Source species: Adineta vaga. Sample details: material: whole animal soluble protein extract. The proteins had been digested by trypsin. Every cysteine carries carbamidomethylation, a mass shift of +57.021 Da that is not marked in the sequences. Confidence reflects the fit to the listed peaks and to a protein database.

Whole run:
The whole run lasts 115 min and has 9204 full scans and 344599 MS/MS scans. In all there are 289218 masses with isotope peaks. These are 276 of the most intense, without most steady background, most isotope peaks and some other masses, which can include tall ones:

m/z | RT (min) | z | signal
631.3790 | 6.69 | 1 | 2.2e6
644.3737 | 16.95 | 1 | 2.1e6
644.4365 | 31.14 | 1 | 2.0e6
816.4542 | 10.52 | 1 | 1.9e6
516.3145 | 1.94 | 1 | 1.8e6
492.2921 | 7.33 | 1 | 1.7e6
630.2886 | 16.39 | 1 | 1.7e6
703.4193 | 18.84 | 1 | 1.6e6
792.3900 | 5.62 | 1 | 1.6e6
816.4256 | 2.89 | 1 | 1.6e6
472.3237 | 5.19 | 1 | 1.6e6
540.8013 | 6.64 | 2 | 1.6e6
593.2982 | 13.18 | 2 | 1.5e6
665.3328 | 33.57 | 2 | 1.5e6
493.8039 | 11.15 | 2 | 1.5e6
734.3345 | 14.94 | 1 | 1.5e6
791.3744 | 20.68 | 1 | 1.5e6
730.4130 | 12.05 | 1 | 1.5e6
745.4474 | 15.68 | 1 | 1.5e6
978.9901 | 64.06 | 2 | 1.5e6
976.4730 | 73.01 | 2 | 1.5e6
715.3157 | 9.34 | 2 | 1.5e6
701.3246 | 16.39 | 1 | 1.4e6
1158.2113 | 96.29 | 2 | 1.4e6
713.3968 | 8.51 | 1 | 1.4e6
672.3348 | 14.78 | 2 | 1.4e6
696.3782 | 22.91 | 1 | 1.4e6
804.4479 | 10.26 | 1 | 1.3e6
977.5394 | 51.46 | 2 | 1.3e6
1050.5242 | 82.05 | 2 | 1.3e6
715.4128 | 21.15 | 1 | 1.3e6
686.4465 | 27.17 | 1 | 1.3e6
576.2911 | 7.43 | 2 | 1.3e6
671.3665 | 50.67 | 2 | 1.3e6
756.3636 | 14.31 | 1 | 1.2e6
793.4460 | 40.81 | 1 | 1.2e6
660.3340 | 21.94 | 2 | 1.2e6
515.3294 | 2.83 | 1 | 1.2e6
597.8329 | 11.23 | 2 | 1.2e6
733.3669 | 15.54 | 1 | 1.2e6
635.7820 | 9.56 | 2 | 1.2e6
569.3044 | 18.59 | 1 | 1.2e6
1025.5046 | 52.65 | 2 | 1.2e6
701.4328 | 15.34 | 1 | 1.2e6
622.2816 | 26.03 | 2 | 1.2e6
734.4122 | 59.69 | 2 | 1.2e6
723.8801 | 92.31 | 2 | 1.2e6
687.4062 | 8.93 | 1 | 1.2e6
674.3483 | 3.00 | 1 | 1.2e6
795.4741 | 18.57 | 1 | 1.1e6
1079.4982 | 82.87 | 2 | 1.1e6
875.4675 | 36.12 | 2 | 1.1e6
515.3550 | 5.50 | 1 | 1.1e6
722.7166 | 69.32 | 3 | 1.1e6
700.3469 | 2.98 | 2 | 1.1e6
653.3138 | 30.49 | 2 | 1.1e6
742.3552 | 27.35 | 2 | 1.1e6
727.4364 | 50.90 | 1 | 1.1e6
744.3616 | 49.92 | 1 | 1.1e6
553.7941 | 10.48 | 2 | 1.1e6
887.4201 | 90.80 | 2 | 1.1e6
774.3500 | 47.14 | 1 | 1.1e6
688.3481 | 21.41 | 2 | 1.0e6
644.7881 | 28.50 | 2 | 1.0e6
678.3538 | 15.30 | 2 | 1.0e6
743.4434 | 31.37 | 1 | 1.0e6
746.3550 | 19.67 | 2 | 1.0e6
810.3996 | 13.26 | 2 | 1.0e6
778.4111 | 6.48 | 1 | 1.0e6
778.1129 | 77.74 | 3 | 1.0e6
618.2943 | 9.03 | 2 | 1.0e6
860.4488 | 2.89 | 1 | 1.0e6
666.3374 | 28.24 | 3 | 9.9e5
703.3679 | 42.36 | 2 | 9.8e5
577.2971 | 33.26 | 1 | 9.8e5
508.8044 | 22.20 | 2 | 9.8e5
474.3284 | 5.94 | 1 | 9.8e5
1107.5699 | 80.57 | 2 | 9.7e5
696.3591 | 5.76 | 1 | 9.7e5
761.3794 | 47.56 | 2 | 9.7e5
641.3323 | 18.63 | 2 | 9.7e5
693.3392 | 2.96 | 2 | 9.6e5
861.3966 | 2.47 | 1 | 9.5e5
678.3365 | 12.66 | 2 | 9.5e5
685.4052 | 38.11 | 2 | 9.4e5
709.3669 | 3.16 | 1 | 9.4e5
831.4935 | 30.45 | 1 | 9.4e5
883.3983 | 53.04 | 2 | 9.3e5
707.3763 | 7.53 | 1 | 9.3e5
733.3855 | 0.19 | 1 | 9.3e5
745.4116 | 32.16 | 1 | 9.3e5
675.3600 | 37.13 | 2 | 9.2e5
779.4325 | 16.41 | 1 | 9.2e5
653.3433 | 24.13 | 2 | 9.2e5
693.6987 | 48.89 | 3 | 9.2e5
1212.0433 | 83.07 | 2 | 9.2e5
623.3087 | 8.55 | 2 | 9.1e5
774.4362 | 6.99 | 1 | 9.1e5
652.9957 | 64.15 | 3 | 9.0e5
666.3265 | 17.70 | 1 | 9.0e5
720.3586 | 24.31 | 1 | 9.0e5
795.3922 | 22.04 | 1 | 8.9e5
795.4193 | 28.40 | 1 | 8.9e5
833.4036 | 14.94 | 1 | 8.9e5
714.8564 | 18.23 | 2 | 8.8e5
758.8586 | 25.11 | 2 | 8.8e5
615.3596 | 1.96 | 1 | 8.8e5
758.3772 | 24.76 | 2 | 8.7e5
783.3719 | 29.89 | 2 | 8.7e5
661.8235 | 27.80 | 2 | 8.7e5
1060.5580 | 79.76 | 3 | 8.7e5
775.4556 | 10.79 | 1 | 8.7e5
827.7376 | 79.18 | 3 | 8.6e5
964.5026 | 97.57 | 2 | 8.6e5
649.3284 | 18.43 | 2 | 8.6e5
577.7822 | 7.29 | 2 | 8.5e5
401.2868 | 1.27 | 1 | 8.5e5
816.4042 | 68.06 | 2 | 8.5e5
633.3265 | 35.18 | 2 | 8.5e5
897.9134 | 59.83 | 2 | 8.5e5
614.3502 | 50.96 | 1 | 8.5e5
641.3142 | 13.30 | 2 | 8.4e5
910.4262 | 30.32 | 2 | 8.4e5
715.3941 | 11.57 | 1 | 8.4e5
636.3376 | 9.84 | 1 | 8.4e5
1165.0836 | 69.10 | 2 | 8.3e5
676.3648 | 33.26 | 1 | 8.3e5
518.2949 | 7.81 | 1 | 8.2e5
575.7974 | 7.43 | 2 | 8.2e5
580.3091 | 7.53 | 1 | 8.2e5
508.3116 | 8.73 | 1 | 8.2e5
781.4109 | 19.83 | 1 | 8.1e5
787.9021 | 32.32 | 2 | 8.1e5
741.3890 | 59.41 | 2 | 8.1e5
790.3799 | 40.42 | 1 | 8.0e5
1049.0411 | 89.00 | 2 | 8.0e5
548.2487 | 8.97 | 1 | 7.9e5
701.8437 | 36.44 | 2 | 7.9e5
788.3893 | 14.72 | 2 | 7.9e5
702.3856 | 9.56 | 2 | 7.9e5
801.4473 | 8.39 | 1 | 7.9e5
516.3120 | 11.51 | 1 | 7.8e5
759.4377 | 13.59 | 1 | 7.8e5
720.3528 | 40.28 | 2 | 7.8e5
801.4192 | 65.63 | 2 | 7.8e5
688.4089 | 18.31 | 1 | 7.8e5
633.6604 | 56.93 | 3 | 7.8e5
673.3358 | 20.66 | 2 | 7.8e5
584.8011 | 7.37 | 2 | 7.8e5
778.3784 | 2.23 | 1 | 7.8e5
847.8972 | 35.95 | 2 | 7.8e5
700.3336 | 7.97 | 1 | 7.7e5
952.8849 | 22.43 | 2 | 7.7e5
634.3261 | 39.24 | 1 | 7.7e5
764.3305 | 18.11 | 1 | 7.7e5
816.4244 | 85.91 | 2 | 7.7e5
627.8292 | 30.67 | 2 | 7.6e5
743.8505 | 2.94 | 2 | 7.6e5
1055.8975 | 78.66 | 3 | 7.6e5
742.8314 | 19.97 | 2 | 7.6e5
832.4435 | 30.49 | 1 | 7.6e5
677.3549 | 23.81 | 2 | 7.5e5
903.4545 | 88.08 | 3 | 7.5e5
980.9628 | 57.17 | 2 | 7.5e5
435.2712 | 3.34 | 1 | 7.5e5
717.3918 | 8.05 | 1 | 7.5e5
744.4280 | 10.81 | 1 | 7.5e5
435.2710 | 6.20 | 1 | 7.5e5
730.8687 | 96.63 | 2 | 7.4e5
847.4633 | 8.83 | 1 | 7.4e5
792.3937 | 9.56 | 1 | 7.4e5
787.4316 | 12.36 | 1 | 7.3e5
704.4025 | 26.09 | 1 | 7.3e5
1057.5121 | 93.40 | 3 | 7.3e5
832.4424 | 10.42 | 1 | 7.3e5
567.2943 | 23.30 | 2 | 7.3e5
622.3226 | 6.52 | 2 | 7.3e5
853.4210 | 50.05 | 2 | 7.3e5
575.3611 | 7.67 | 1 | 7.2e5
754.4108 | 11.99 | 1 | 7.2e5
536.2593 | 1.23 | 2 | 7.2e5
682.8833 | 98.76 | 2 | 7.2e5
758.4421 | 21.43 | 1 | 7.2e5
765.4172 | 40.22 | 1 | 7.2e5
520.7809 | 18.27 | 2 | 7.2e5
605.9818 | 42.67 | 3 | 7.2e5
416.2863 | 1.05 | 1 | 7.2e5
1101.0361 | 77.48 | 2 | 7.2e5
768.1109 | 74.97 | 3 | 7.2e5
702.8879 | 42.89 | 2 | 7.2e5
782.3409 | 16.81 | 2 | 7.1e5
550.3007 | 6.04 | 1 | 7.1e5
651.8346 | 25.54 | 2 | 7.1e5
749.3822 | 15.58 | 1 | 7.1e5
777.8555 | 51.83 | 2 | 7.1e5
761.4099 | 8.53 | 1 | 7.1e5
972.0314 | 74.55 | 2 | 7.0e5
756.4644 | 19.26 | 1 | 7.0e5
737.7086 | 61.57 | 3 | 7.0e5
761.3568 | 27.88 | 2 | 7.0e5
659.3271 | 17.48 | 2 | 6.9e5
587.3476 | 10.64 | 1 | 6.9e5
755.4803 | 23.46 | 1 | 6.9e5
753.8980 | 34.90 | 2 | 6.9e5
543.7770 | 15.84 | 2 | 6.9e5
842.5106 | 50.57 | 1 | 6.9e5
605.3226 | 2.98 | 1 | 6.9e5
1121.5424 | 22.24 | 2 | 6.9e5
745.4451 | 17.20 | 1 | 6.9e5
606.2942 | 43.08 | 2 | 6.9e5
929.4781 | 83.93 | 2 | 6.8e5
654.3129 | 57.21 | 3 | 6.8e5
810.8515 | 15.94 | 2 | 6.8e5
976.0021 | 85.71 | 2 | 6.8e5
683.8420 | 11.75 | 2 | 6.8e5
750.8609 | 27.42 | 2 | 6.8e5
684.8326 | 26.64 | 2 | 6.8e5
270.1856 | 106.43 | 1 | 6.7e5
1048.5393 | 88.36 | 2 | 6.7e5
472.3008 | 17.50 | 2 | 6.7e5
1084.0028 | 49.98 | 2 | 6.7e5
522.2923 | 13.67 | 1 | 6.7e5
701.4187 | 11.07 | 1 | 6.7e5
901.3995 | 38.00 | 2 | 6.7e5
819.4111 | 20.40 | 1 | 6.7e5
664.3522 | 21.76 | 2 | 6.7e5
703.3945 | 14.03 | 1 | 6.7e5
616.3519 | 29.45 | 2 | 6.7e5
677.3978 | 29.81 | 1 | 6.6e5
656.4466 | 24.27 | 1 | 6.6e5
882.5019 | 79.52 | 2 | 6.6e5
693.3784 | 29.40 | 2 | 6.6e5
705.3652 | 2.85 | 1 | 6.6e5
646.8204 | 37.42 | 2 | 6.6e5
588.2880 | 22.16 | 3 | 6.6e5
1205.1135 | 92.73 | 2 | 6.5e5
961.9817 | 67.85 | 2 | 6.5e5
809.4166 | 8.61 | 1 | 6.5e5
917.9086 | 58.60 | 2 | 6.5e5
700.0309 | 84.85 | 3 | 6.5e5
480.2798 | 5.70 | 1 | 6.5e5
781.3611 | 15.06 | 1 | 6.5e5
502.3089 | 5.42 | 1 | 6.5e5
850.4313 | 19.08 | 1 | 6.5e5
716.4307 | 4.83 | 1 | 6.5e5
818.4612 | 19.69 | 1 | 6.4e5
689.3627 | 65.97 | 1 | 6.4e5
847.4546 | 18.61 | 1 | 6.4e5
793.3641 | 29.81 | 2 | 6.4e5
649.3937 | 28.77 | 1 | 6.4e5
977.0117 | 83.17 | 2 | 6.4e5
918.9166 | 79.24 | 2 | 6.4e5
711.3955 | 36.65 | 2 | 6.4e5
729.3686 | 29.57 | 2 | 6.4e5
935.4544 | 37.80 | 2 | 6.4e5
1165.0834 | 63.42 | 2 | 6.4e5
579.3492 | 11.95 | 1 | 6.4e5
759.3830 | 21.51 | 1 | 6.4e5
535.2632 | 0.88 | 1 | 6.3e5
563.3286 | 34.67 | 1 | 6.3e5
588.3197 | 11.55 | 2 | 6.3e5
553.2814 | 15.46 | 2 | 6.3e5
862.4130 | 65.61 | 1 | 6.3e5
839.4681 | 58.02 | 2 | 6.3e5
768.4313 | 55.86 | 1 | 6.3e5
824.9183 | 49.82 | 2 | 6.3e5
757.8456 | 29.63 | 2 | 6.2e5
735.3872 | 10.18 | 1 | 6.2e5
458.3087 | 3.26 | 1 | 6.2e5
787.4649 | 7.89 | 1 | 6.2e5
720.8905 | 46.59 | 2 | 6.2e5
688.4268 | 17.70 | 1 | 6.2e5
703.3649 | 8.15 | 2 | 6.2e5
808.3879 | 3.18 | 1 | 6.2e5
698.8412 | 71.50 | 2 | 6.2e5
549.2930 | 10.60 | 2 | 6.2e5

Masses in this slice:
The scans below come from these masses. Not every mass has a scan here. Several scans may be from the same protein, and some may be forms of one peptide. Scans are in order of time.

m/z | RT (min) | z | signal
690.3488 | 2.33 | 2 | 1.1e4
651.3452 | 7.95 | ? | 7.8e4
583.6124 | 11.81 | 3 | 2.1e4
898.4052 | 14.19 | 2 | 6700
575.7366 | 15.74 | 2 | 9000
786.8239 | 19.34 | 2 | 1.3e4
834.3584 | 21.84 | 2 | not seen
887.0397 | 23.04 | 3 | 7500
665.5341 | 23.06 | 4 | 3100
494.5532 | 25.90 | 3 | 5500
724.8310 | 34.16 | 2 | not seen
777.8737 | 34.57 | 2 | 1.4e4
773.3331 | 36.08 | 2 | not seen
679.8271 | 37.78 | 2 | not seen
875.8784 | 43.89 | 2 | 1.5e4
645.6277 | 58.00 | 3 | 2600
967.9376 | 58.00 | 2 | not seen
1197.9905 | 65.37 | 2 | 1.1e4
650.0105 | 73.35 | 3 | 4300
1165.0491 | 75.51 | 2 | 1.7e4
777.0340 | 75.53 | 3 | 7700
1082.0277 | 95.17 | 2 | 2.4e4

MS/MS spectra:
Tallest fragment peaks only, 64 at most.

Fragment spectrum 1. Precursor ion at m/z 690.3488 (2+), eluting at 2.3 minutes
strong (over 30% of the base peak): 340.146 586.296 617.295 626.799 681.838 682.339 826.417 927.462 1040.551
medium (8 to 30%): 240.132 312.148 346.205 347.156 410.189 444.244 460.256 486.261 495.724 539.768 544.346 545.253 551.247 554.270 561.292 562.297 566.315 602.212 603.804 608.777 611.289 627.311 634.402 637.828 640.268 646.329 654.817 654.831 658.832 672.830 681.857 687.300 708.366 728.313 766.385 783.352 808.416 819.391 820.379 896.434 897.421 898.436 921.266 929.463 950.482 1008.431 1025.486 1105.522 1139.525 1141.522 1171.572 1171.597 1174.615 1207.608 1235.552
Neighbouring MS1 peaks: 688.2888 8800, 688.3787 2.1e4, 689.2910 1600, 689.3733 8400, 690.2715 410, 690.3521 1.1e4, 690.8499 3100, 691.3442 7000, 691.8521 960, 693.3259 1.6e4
Peak annotations:
a3+	312.148
b3+	340.146
y3+	346.205
y4+	460.256
b5+	554.270
y5+	561.292
y10++	586.296
b11-NH3++	608.777
b11++	617.295
y11++	654.831
p-NH3++	681.838
p-NH3++ isotope	682.339
y7-H2O+	808.416
b7+	819.391
y7+	826.417
y8+	927.462
y9+	1040.551
b10+	1105.522
y10+	1171.597
Match: AHMLTHQTNAQK (high, 99%)
Source protein: C2H2-type domain-containing protein (JYZ213_LOCUS40834, A0A815PVE7, Adineta steineri)

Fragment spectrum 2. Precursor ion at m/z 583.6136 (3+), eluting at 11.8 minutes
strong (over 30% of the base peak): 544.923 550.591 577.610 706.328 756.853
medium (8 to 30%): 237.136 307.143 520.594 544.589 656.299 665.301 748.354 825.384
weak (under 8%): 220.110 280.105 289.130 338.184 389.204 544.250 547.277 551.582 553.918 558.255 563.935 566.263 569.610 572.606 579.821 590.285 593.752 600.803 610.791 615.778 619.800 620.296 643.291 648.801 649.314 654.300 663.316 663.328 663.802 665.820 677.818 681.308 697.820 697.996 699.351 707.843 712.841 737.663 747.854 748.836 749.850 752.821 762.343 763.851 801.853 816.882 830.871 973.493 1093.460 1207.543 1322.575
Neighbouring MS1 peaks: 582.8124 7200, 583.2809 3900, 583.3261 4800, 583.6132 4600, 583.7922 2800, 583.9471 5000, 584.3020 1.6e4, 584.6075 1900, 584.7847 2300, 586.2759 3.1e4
Peak annotations:
b2+	237.136
y2+	307.143
b3+	338.184
b7++	389.204
y13+++	550.591
p-H2O+++	577.610
b11-H2O++	656.299
b6-NH3+	663.316
b11++	665.301
y10++	677.818
y5+	681.308
y11-NH3++	697.820
y11++	706.328
b12-H2O++	712.841
y12-H2O++	747.854
y12++	756.853
b13++	801.853
y13++	825.384
Match: VHTGERPYQCTICK (high, 99%)
Source protein: C2H2-type domain-containing protein (JYZ213_LOCUS40834, A0A815PVE7, Adineta steineri)

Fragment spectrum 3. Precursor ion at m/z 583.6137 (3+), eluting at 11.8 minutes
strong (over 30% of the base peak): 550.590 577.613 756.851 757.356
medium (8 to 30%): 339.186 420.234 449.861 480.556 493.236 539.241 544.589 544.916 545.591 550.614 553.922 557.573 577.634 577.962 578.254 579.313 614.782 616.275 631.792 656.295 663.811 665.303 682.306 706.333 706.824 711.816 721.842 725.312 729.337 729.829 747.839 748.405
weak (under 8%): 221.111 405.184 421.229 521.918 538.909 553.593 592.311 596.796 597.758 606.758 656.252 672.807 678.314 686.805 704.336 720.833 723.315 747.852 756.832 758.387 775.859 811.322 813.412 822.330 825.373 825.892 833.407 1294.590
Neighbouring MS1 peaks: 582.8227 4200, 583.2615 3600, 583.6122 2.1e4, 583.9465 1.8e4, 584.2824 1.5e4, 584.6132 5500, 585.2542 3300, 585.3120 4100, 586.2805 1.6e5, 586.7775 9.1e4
The same precursor as scan 2 and at about the same time. Recurring here: scan 2's b11++, y11++, y12++, y13++ and y13+++.
Peak annotations:
y6++	405.184
y3+	420.234
y13+++	550.590
p-H2O+++	577.613
b10++	614.782
b11-H2O++	656.295
b11++	665.303
y11++	706.333
b12++	721.842
y12-H2O++	747.839
y12++	756.851
y12++ isotope	757.356
y13++	825.373
Match: VHTGERPYQCTICK (high, 99%)
Source protein: C2H2-type domain-containing protein (JYZ213_LOCUS40834, A0A815PVE7, Adineta steineri)

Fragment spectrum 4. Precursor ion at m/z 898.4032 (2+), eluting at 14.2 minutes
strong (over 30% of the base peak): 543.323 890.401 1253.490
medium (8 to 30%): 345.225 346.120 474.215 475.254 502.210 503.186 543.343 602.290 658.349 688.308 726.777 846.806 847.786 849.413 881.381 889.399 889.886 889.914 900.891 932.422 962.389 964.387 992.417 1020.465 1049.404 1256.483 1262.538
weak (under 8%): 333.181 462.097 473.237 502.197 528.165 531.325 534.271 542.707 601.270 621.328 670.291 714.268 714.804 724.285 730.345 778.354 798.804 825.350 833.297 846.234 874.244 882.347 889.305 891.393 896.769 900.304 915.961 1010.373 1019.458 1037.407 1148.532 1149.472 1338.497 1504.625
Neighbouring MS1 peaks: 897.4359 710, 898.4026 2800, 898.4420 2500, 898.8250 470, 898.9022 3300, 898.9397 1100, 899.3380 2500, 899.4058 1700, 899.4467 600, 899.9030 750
Peak annotations:
y3+	345.225
b4+	534.271
y5+	543.323
y6+	658.349
y14-H2O++	825.350
p-H2O++	889.399
p-NH3++	889.886
y8+	932.422
y9+	1019.458
b10+	1253.490
y11+	1262.538
y13+	1504.625
Match: KYNQNESCNDPTGLR (high, 99%)
Source protein: Calcineurin-like phosphoesterase domain-containing protein (EDS130_LOCUS31421, A0A815HW47, Adineta ricciae)

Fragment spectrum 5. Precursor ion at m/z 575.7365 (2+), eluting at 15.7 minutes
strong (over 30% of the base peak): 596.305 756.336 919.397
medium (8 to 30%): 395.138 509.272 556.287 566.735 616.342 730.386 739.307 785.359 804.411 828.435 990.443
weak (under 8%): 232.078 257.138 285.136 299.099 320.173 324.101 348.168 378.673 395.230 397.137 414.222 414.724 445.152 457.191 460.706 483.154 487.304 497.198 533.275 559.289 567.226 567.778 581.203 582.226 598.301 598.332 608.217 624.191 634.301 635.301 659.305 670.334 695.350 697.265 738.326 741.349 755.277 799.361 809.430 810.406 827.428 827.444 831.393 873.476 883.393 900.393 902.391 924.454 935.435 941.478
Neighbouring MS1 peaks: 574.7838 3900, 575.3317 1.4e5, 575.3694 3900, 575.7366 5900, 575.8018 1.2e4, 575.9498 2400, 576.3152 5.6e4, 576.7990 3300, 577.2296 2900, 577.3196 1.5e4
Peak annotations:
b2+	232.078
internal YC	324.101
y6++	378.673
b3+	395.138
y3+	395.230
y4+	509.272
p-H2O++	566.735
p-NH3++	567.226
y5+	596.305
b5-H2O+	624.191
y6-H2O+	738.326
y6-NH3+	739.307
y6+	756.336
y7+	919.397
y8+	990.443
Match: CAYCSNTFK (high, 99%)
Source protein: C2H2-type domain-containing protein (JYZ213_LOCUS40834, A0A815PVE7, Adineta steineri)

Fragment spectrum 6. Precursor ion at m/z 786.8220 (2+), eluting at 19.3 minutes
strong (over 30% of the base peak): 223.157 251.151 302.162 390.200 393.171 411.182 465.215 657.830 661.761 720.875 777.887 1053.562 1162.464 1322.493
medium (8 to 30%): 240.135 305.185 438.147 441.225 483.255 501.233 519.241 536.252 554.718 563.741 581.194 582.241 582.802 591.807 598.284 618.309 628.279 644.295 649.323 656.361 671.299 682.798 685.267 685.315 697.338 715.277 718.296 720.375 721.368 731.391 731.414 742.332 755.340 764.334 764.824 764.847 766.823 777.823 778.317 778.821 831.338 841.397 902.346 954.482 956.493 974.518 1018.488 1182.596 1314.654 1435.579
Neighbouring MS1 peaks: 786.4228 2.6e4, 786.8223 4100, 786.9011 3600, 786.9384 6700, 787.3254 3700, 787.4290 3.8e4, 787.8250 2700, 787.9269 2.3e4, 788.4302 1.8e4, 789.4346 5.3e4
Peak annotations:
a2+	223.157
b2+	251.151
y3+	305.185
b3-H2O+	393.171
b3+	411.182
internal YCN	438.147
y4+	465.215
b8++	554.718
y5+	628.279
y10++	661.761
b5+	671.299
b10++	685.267
y11++	718.296
y6+	742.332
p-H2O++	777.823
p-NH3++	778.317
p-NH3++ isotope	778.821
b6+	831.338
y7+	902.346
y9+	1162.464
y10+	1322.493
y11+	1435.579
Match: HLCPYCNYCTGK (high, 99%)
Source protein: C2H2-type domain-containing protein (JYZ213_LOCUS40834, A0A815PVE7, Adineta steineri)

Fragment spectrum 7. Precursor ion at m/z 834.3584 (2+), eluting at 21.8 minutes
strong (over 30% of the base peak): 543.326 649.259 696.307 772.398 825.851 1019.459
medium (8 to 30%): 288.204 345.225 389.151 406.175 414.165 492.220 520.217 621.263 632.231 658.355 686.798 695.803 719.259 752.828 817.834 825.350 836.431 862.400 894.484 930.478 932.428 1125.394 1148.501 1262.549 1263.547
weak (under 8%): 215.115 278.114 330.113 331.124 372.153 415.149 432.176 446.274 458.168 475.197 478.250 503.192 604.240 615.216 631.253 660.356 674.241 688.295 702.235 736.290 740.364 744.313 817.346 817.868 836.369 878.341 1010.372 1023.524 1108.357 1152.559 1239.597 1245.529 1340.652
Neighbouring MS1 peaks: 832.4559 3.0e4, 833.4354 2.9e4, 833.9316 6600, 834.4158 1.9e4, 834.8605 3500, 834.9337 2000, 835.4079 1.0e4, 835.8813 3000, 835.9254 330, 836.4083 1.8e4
Against scan 4, this peptide measures about 128.09 Da lighter. The peaks in common include that scan's y3+, y5+, y6+, y8+, y9+ and y11+. Moved by the same mass: scan 4's b4+ to 406.175 (b3+ here), b10+ to 1125.394 (b9+ here).
Peak annotations:
b2+	278.114
y2+	288.204
internal NES	331.124
y3+	345.225
internal QNE	372.153
b3-NH3+	389.151
b3+	406.175
y4+	446.274
a4+	492.220
b4-NH3+	503.192
b4+	520.217
y5+	543.326
a5+	621.263
b5-H2O+	631.253
b5-NH3+	632.231
b5+	649.259
y6+	658.355
y12-H2O++	686.798
y12++	695.803
y12++ isotope	696.307
b6-NH3+	719.259
b6+	736.290
y13-NH3++	744.313
y13++	752.828
y7+	772.398
p-H2O++	825.350
p-NH3++	825.851
y8+	932.428
b8+	1010.372
y9+	1019.459
b9-NH3+	1108.357
b9+	1125.394
y10+	1148.501
y11-NH3+	1245.529
y11+	1262.549
y11+ isotope	1263.547
Match: YNQNESCNDPTGLR (high, 99%)
Source protein: Calcineurin-like phosphoesterase domain-containing protein (EDS130_LOCUS31421, A0A815HW47, Adineta ricciae)

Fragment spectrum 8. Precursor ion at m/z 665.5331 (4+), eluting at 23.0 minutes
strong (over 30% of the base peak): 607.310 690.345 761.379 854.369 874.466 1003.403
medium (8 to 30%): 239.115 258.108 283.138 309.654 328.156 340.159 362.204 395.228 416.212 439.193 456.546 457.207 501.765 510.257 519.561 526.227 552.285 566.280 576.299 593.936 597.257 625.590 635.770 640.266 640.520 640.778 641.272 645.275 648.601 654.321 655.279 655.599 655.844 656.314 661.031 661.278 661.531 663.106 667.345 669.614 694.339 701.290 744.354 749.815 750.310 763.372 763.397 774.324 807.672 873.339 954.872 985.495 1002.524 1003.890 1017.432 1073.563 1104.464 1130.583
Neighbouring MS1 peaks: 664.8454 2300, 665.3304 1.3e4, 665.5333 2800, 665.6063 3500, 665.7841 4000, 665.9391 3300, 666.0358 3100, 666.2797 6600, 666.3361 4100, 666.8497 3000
Peak annotations:
b2+	239.115
b3+	340.159
y3+	395.228
internal TGEK	416.212
y4+	510.257
b5+	526.227
y5+	607.310
y21++++	640.266
y21++++ isotope	640.520
b6+	654.321
p-H2O++++	661.031
p-NH3++++	661.278
p-NH3++++ isotope	661.531
y6+	694.339
y11++	701.290
y12++	749.815
y20+++	807.672
y7+	854.369
y14++	873.339
y15++	954.872
y16++	1003.403
y8+	1017.432
y9+	1104.464
Match: THTGEKPYSCPHCSYCSPDTFK (high, 99%)
Source protein: C2H2-type domain-containing protein (JYZ213_LOCUS40834, A0A815PVE7, Adineta steineri)

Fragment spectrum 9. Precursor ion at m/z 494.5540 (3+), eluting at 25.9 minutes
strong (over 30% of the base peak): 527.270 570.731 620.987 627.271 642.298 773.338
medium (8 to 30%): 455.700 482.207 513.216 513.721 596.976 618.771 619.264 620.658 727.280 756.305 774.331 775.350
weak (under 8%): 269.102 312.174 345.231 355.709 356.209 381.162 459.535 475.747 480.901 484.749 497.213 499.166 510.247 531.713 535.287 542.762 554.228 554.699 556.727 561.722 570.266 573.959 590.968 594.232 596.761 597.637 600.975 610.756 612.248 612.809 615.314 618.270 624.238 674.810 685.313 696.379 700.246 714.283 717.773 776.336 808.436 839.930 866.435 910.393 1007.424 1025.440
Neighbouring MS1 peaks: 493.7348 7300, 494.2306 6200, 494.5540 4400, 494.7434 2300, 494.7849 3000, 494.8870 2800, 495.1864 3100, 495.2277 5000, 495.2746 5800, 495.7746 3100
Peak annotations:
y2+	312.174
y7++	455.700
y4-NH3+	510.247
y8++	513.216
y8++ isotope	513.721
y4+	527.270
y9-H2O++	561.722
y9++	570.731
y10-H2O++	618.270
y10++	627.271
y5+	642.298
y11-H2O++	674.810
y6-NH3+	756.305
y6+	773.338
y7+	910.393
y8-H2O+	1007.424
Match: DILDDHMDSQHR (high, 99%)
Source protein: C2H2-type domain-containing protein (JYZ213_LOCUS40834, A0A815PVE7, Adineta steineri)

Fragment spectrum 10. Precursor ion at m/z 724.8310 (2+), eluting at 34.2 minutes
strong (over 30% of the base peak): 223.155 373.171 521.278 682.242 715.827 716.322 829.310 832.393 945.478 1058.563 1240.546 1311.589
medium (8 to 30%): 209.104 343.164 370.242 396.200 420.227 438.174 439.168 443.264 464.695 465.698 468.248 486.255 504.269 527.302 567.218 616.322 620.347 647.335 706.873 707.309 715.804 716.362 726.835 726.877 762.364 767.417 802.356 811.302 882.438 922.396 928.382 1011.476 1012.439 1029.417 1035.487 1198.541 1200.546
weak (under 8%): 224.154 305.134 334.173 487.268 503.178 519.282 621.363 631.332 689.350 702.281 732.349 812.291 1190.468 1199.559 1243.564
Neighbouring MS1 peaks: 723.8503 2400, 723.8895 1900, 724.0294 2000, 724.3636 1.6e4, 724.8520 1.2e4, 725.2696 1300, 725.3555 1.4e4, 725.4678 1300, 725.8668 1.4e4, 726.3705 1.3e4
Peak annotations:
b2+	209.104
b3-H2O+	305.134
y3+	420.227
b4+	438.174
b8++	464.695
y4+	521.278
b5+	567.218
y5+	620.347
b6+	682.242
p-H2O++	715.827
p-NH3++	716.322
y6+	767.417
b7-H2O+	811.302
b7-NH3+	812.291
b7+	829.310
y7+	882.438
b8+	928.382
y8+	1011.476
b9+	1029.417
y10+	1240.546
y11+	1311.589
Match: HANDEDFVTCLK (high, 99%)
Source protein: C2H2-type domain-containing protein (JYZ213_LOCUS40834, A0A815PVE7, Adineta steineri)

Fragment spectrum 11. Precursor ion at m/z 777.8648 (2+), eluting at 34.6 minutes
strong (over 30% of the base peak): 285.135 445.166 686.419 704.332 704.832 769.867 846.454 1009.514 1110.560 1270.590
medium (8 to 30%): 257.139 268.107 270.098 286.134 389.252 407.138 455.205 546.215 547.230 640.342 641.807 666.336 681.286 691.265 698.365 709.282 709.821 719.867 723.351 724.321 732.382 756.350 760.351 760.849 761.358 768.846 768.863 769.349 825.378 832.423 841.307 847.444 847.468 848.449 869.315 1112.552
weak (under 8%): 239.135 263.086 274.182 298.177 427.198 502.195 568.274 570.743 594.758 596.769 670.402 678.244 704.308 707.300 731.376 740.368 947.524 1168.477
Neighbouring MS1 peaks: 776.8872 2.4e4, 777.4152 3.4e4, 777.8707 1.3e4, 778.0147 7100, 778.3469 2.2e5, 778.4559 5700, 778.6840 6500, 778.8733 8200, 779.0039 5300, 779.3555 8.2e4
Peak annotations:
a2+	257.139
b2+	285.135
internal PTV	298.177
y3+	389.252
b3+	445.166
b4+	546.215
a5+	681.286
y6+	686.419
b5-H2O+	691.265
y11++	704.332
y11++ isotope	704.832
b5+	709.282
p-H2O++	768.863
p-NH3++	769.349
y7+	846.454
b6+	869.315
y8+	1009.514
y9+	1110.560
y10+	1270.590
Match: FHCTYCPTVLTR (high, 99%)
Source protein: C2H2-type domain-containing protein (JYZ213_LOCUS40834, A0A815PVE7, Adineta steineri)

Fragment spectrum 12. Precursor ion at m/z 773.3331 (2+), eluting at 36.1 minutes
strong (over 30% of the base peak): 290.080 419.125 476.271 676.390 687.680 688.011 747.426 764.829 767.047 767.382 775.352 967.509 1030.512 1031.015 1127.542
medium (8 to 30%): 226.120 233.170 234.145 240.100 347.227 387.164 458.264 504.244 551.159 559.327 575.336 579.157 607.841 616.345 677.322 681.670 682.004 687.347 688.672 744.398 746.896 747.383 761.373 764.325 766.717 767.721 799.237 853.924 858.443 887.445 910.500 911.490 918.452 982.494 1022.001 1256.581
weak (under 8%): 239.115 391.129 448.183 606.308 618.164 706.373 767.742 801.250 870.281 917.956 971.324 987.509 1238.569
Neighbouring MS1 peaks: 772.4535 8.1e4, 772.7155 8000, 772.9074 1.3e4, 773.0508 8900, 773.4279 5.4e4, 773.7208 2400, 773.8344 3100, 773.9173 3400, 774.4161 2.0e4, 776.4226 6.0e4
Peak annotations:
y2+	234.145
b2+	290.080
y3+	347.227
a3+	391.129
b3+	419.125
y4-H2O+	458.264
y4+	476.271
a4+	551.159
y5+	575.336
b4+	579.157
b5-H2O+	618.164
y6+	676.390
y7+	747.426
p-H2O++	764.325
p-NH3++	764.829
b6+	799.237
b7+	870.281
y8+	910.500
y9+	967.509
b8+	971.324
y10+	1127.542
y11-H2O+	1238.569
y11+	1256.581
Match: CEECGYATVELSK (high, 99%)
Source protein: C2H2-type domain-containing protein (JYZ213_LOCUS40834, A0A815PVE7, Adineta steineri)
Likely co-fragmented peptide: FIAQVQNQVQNAGK (2+), giving b5+ 559.327, y6+ 616.345, y7+ 744.398, y8+ 858.443

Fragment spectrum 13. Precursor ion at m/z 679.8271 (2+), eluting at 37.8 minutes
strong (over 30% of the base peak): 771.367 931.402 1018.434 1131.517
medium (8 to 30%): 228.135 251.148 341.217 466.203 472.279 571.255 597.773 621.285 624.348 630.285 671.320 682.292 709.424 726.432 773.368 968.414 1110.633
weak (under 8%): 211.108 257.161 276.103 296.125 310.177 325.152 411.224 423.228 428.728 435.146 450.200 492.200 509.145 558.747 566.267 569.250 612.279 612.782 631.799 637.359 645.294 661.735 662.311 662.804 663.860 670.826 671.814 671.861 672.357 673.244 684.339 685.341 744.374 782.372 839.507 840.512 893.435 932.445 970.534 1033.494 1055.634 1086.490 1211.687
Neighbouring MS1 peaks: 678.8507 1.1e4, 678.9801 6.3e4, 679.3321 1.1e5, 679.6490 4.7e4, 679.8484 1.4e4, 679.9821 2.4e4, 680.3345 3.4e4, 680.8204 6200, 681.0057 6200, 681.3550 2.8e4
Peak annotations:
b2-NH3+	211.108
b2+	228.135
y2+	310.177
b3+	341.217
y3+	411.224
y7++	466.203
y9++	566.267
y4+	571.255
y10-H2O++	621.285
y10++	630.285
p-H2O++	670.826
p-NH3++	671.320
y5+	684.339
y6+	771.367
y7+	931.402
y8+	1018.434
y9+	1131.517
Match: VQLSCSLCTYK (high, 99%)
Source protein: C2H2-type domain-containing protein (JYZ213_LOCUS40834, A0A815PVE7, Adineta steineri)

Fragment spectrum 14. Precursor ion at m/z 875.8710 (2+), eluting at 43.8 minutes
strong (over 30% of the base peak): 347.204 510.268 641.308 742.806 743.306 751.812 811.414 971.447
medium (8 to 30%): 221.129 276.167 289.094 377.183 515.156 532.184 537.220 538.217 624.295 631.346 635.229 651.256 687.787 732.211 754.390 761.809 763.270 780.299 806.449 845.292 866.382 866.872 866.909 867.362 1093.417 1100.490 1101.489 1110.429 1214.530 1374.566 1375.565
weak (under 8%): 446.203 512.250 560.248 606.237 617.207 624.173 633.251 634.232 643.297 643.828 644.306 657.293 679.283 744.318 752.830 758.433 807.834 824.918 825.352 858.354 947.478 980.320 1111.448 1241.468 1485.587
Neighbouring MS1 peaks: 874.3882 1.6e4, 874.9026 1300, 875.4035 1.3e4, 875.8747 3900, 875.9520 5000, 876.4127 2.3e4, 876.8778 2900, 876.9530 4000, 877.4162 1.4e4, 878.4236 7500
Peak annotations:
a2+	221.129
y2+	276.167
y3+	347.204
b3+	377.183
y4+	510.268
internal QCNE	532.184
b4+	537.220
b5-H2O+	633.251
b5-NH3+	634.232
y5+	641.308
b5+	651.256
y11++	687.787
y12-H2O++	742.806
y12-NH3++	743.306
y12++	751.812
y6+	754.390
b6-NH3+	763.270
b6+	780.299
y7+	811.414
y13++	825.352
p-H2O++	866.872
p-NH3++	867.362
y8+	971.447
b8-NH3+	980.320
b9-NH3+	1093.417
y9+	1100.490
b9+	1110.429
y10+	1214.530
b10+	1241.468
y11+	1374.566
y11+ isotope	1375.565
y12-NH3+	1485.587
Match: TFQCNECGLMYATR (high, 99%)
Source protein: C2H2-type domain-containing protein (JYZ213_LOCUS40834, A0A815PVE7, Adineta steineri)

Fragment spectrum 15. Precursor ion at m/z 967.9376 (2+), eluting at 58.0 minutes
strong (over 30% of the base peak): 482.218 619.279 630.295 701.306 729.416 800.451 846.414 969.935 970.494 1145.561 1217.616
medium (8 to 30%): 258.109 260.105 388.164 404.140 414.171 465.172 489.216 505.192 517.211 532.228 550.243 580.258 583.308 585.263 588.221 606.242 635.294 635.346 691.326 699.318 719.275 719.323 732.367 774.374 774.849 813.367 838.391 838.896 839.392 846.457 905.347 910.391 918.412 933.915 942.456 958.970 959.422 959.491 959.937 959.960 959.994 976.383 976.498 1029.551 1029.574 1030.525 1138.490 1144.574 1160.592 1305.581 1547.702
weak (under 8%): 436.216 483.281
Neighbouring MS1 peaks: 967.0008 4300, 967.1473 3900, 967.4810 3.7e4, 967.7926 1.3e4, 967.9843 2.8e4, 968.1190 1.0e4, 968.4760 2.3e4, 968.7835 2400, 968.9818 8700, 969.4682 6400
Peak annotations:
b2+	260.105
b3+	388.164
y3+	482.218
a4+	489.216
b4+	517.211
y4+	619.279
b5+	630.295
y5+	732.367
y13++	838.391
y13++ isotope	838.896
y13++ 2nd isotope	839.392
y6+	846.414
b7+	905.347
y14++	918.412
y7-NH3+	942.456
p-NH3++	959.422
y7+	959.491
b8+	976.383
y8+	1030.525
y9+	1145.561
y10+	1305.581
y12+	1547.702
Match: VCQELCDALNIHCFR (high, 99%)
Source protein: diacylglycerol cholinephosphotransferase (IZO911_LOCUS5361, A0A813QSY8, Adineta steineri)

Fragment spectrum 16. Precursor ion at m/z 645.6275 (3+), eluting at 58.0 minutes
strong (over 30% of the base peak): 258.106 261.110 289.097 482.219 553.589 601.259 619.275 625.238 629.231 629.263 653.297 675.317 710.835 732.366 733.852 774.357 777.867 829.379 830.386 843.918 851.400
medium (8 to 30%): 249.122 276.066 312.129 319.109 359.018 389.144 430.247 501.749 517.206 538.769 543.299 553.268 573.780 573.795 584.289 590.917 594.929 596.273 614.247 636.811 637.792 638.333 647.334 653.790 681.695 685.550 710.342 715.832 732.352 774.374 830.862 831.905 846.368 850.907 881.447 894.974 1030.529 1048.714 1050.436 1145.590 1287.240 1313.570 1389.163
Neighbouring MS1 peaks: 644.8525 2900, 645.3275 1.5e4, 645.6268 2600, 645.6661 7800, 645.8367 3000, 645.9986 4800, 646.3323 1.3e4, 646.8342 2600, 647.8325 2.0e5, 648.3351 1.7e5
Same neutral mass as scan 15, at another charge and at about the same time. Shared peaks include that scan's b4+, y3+, y4+, y5+ and y8+.
Peak annotations:
y3+	482.219
b4+	517.206
y4+	619.275
y10++	653.297
y5+	732.366
y12++	774.357
y6-NH3+	829.379
y8+	1030.529
Match: VCQELCDALNIHCFR (high, 99%)
Source protein: diacylglycerol cholinephosphotransferase (IZO911_LOCUS5361, A0A813QSY8, Adineta steineri)

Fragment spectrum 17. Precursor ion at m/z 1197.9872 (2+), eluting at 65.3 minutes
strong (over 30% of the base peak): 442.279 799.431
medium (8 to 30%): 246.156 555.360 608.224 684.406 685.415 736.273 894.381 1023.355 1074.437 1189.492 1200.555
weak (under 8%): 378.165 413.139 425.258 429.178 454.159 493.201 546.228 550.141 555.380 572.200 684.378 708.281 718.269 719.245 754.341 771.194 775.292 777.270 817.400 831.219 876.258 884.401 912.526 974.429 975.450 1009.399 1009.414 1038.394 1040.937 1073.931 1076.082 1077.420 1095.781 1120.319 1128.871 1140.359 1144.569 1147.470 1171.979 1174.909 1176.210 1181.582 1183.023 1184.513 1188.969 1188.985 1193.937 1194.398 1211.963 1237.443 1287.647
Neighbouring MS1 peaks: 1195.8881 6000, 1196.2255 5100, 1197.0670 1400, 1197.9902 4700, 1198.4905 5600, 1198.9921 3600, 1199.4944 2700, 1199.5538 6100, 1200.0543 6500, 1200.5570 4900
Peak annotations:
y2+	246.156
b3+	378.165
y4-NH3+	425.258
y4+	442.279
b4+	493.201
y5+	555.360
b5+	608.224
y6+	684.406
a6+	708.281
b6-H2O+	718.269
b6-NH3+	719.245
b6+	736.273
b7-H2O+	775.292
y7+	799.431
y16++	894.381
y8+	912.526
y18++	1009.414
b9+	1023.355
y19++	1073.931
y19++ isotope	1074.437
y20++	1147.470
p-H2O++	1188.985
p-NH3++	1189.492
Match: TFEDDQGDDDDDDIDELPVAR (high, 99%)
Source protein: C2H2-type domain-containing protein (JYZ213_LOCUS40834, A0A815PVE7, Adineta steineri)

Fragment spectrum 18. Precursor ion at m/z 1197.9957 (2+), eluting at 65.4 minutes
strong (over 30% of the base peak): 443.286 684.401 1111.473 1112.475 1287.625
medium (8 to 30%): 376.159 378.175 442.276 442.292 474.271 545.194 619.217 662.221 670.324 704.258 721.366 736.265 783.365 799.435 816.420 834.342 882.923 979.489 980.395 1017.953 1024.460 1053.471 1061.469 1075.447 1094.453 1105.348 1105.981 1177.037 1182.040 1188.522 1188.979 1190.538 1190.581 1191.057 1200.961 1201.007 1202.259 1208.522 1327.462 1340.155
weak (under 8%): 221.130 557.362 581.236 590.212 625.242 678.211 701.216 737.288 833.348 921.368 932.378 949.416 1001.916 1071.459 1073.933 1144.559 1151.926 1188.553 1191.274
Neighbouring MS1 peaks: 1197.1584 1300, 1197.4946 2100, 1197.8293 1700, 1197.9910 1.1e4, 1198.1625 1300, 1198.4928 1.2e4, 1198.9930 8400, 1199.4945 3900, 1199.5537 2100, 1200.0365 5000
Same precursor as scan 17 and at about the same time. Shared peaks include scan 17's b6+, y4+, y6+, y7+ and y19++.
Peak annotations:
a2+	221.130
y4+	442.276
b5-H2O+	590.212
y6+	684.401
b6+	736.265
y7+	799.435
y19++	1073.933
p-H2O++	1188.979
Match: TFEDDQGDDDDDDIDELPVAR (fairly high, 90%)
Source protein: C2H2-type domain-containing protein (JYZ213_LOCUS40834, A0A815PVE7, Adineta steineri)

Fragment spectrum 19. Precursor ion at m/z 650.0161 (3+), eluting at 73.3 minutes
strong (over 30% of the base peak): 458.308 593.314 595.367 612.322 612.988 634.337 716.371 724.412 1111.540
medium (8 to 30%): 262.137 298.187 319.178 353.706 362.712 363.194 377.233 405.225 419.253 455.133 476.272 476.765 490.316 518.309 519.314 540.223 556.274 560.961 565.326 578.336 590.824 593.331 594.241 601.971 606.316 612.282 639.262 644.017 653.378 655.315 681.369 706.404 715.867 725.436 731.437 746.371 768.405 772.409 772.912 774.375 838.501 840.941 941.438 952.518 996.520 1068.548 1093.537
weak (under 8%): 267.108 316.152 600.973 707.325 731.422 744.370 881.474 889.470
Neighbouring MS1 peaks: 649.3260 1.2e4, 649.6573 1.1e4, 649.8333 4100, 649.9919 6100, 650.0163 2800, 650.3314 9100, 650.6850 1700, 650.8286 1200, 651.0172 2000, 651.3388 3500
Peak annotations:
internal EH	267.108
y5++	298.187
internal SLD	316.152
y6-H2O++	353.706
y6++	362.712
b4+	405.225
y7++	419.253
y4+	458.308
y8++	476.765
a5+	490.316
b5+	518.309
b10++	556.274
y14+++	560.961
y5-NH3+	578.336
y10++	590.824
y15+++	593.314
y5+	595.367
y16+++	612.322
y11++	634.337
p-H2O+++	644.017
a6+	653.378
b6+	681.369
y6-H2O+	706.404
y12++	715.867
y12++ isotope	716.371
y6+	724.412
b7+	768.405
y13++	772.409
y13++ isotope	772.912
b14++	774.375
y14++	840.941
y15++	889.470
y8+	952.518
b9+	996.520
b10-H2O+	1093.537
b10+	1111.540
Match: IGPHIYSLDDIEHGILR (high, 99%)
Source protein: DUF547 domain-containing protein (EDS130_LOCUS15001, A0A814H0U2, Adineta ricciae)

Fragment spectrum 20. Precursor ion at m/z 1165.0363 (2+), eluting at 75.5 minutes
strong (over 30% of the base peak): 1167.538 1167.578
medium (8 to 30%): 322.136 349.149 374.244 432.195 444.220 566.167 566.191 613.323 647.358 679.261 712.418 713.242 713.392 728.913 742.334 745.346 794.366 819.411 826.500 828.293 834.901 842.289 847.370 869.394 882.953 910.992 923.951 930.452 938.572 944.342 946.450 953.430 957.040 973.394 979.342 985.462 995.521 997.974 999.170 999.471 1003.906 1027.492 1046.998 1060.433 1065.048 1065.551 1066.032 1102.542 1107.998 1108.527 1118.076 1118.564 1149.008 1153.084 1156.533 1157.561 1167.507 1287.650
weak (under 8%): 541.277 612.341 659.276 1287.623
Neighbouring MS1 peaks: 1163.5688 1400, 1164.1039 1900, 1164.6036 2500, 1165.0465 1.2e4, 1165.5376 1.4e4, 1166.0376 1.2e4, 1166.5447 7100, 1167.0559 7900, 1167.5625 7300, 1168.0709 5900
Peak annotations:
b5+	566.167
y6+	712.418
b6+	713.242
b7+	842.289
y8+	938.572
p-NH3++	1156.533
Match: DGYDDFETADDFLLNKPTPR (fairly high, 90%)
Source protein: C2H2-type domain-containing protein (JYZ213_LOCUS40834, A0A815PVE7, Adineta steineri)

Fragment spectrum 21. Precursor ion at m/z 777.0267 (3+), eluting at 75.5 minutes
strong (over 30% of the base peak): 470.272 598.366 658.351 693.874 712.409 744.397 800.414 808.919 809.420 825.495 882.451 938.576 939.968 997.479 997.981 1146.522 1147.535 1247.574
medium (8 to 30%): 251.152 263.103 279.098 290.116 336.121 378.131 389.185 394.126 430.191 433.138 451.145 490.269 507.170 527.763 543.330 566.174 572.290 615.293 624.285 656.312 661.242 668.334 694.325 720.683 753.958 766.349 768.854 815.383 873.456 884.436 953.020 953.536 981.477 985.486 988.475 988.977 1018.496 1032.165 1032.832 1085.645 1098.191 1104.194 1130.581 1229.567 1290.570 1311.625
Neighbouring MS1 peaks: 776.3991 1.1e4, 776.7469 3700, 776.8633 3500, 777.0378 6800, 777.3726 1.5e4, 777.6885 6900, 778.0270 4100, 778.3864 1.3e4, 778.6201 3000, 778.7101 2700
The same neutral mass as scan 20, at another charge and at about the same time. Shared peaks include scan 20's b5+, y6+ and y8+.
Peak annotations:
internal DF	263.103
internal YD	279.098
b3+	336.121
internal DDF	378.131
internal YDD	394.126
b4-H2O+	433.138
b4+	451.145
y4+	470.272
internal DDFE	507.170
y9++	543.330
b5+	566.174
y5+	598.366
y11++	658.351
y12++	693.874
y6+	712.409
y13++	744.397
y14-NH3++	800.414
y14++	808.919
y14++ isotope	809.420
y7+	825.495
y15-H2O++	873.456
y15++	882.451
y8+	938.576
y16++	939.968
y17-H2O++	988.475
y17-NH3++	988.977
y17++	997.479
y17++ isotope	997.981
y9+	1085.645
Match: DGYDDFETADDFLLNKPTPR (high, 99%)
Source protein: C2H2-type domain-containing protein (JYZ213_LOCUS40834, A0A815PVE7, Adineta steineri)

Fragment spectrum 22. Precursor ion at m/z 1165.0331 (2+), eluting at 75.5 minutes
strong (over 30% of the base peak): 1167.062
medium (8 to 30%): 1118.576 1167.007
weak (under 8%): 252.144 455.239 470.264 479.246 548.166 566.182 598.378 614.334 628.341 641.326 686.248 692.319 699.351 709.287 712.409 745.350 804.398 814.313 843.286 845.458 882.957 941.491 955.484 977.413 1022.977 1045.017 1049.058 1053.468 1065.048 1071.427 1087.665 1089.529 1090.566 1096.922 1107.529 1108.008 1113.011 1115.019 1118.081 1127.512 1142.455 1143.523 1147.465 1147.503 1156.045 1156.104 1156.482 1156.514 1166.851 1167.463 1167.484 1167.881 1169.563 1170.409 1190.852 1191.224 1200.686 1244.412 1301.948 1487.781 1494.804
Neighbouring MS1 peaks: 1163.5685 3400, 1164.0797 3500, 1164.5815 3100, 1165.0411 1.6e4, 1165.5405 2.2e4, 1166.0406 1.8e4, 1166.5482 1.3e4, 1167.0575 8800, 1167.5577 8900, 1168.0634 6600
Same neutral mass as scan 21, in a different charge state and at about the same time. Shared peaks include scan 21's b5+, y4+, y5+ and y6+.
Peak annotations:
y4+	470.264
b5-H2O+	548.166
b5+	566.182
y5+	598.378
y6+	712.409
y19++	1107.529
p-H2O++	1156.045
p-NH3++	1156.514
y10+	1200.686
b11+	1244.412
y13+	1487.781
Match: DGYDDFETADDFLLNKPTPR (fairly high, 90%)
Source protein: C2H2-type domain-containing protein (JYZ213_LOCUS40834, A0A815PVE7, Adineta steineri)

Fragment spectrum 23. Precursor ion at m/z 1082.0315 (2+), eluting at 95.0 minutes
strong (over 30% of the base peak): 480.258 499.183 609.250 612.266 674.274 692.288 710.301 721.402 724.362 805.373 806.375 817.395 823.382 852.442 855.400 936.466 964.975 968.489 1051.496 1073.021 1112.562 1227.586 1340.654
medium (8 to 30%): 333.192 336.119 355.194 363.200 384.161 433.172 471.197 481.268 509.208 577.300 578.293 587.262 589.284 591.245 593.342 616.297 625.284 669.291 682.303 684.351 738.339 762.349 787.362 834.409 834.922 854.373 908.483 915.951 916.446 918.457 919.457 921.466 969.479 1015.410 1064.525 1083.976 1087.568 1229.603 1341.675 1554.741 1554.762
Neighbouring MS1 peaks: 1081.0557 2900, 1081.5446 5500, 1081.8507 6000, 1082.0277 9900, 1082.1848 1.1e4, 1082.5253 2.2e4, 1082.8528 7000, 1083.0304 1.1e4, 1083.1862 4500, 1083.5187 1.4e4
Peak annotations:
y2+	333.192
b4-H2O+	433.172
y3+	480.258
b6-H2O+	591.245
y4+	593.342
b6+	609.250
a7+	682.303
b7-H2O+	692.288
b7+	710.301
y5+	721.402
b8-H2O+	805.373
b8-H2O+ isotope	806.375
b8+	823.382
y6+	852.442
b9-H2O+	918.457
y15++	921.466
b9+	936.466
y16++	964.975
b10+	1051.496
p-H2O++	1073.021
y8+	1112.562
y9+	1227.586
Match: YASEGTTLLDPYMQIFWK (high, 99%)
Source protein: diacylglycerol cholinephosphotransferase (IZO911_LOCUS5361, A0A813QSY8, Adineta steineri)

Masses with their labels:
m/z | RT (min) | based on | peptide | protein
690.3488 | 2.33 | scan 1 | AHMLTHQTNAQK | C2H2-type domain-containing protein (A0A815PVE7)
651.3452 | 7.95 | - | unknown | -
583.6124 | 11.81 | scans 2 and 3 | VHTGERPYQCTICK | C2H2-type domain-containing protein (A0A815PVE7)
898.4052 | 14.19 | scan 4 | KYNQNESCNDPTGLR | Calcineurin-like phosphoesterase domain-containing protein (A0A815HW47)
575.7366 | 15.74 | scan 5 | CAYCSNTFK | C2H2-type domain-containing protein (A0A815PVE7)
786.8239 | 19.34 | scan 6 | HLCPYCNYCTGK | C2H2-type domain-containing protein (A0A815PVE7)
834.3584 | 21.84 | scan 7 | YNQNESCNDPTGLR | Calcineurin-like phosphoesterase domain-containing protein (A0A815HW47)
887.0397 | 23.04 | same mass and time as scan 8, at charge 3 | THTGEKPYSCPHCSYCSPDTFK | C2H2-type domain-containing protein (A0A815PVE7)
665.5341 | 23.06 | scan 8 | THTGEKPYSCPHCSYCSPDTFK | C2H2-type domain-containing protein (A0A815PVE7)
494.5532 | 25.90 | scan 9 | DILDDHMDSQHR | C2H2-type domain-containing protein (A0A815PVE7)
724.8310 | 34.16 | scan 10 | HANDEDFVTCLK | C2H2-type domain-containing protein (A0A815PVE7)
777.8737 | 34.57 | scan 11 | FHCTYCPTVLTR | C2H2-type domain-containing protein (A0A815PVE7)
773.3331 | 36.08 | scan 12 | CEECGYATVELSK | C2H2-type domain-containing protein (A0A815PVE7)
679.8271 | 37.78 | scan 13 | VQLSCSLCTYK | C2H2-type domain-containing protein (A0A815PVE7)
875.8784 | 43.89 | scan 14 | TFQCNECGLMYATR | C2H2-type domain-containing protein (A0A815PVE7)
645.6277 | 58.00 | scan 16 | VCQELCDALNIHCFR | diacylglycerol cholinephosphotransferase (A0A813QSY8)
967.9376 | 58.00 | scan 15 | VCQELCDALNIHCFR | diacylglycerol cholinephosphotransferase (A0A813QSY8)
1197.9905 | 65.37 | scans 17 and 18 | TFEDDQGDDDDDDIDELPVAR | C2H2-type domain-containing protein (A0A815PVE7)
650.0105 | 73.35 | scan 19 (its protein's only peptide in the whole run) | IGPHIYSLDDIEHGILR | DUF547 domain-containing protein (A0A814H0U2) (rests on one peptide)
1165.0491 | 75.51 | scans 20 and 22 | DGYDDFETADDFLLNKPTPR | C2H2-type domain-containing protein (A0A815PVE7)
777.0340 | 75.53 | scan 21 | DGYDDFETADDFLLNKPTPR | C2H2-type domain-containing protein (A0A815PVE7)
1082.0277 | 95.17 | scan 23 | YASEGTTLLDPYMQIFWK | diacylglycerol cholinephosphotransferase (A0A813QSY8)

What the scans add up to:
- Scans 1, 2, 3, 5, 6, 8, 9, 10, 11, 12, 13, 14, 17, 18, 20, 21 and 22: 13 peptides of C2H2-type domain-containing protein (JYZ213_LOCUS40834, A0A815PVE7, Adineta steineri). These scans cover residues 29-49, 160-171, 190-198, 247-259, 266-287, 294-307, 318-341, 353-364, 432-442, 447-458, 462-475 and 638-657 of its 754 residues.
- Scans 4 and 7: 2 peptides of Calcineurin-like phosphoesterase domain-containing protein (EDS130_LOCUS31421, A0A815HW47, Adineta ricciae). These scans cover residues 206-220 of its 356 residues.
- Scans 15, 16 and 23: 2 peptides of diacylglycerol cholinephosphotransferase (IZO911_LOCUS5361, A0A813QSY8, Adineta steineri). These scans cover residues 859-876 and 1193-1207 of its 1220 residues.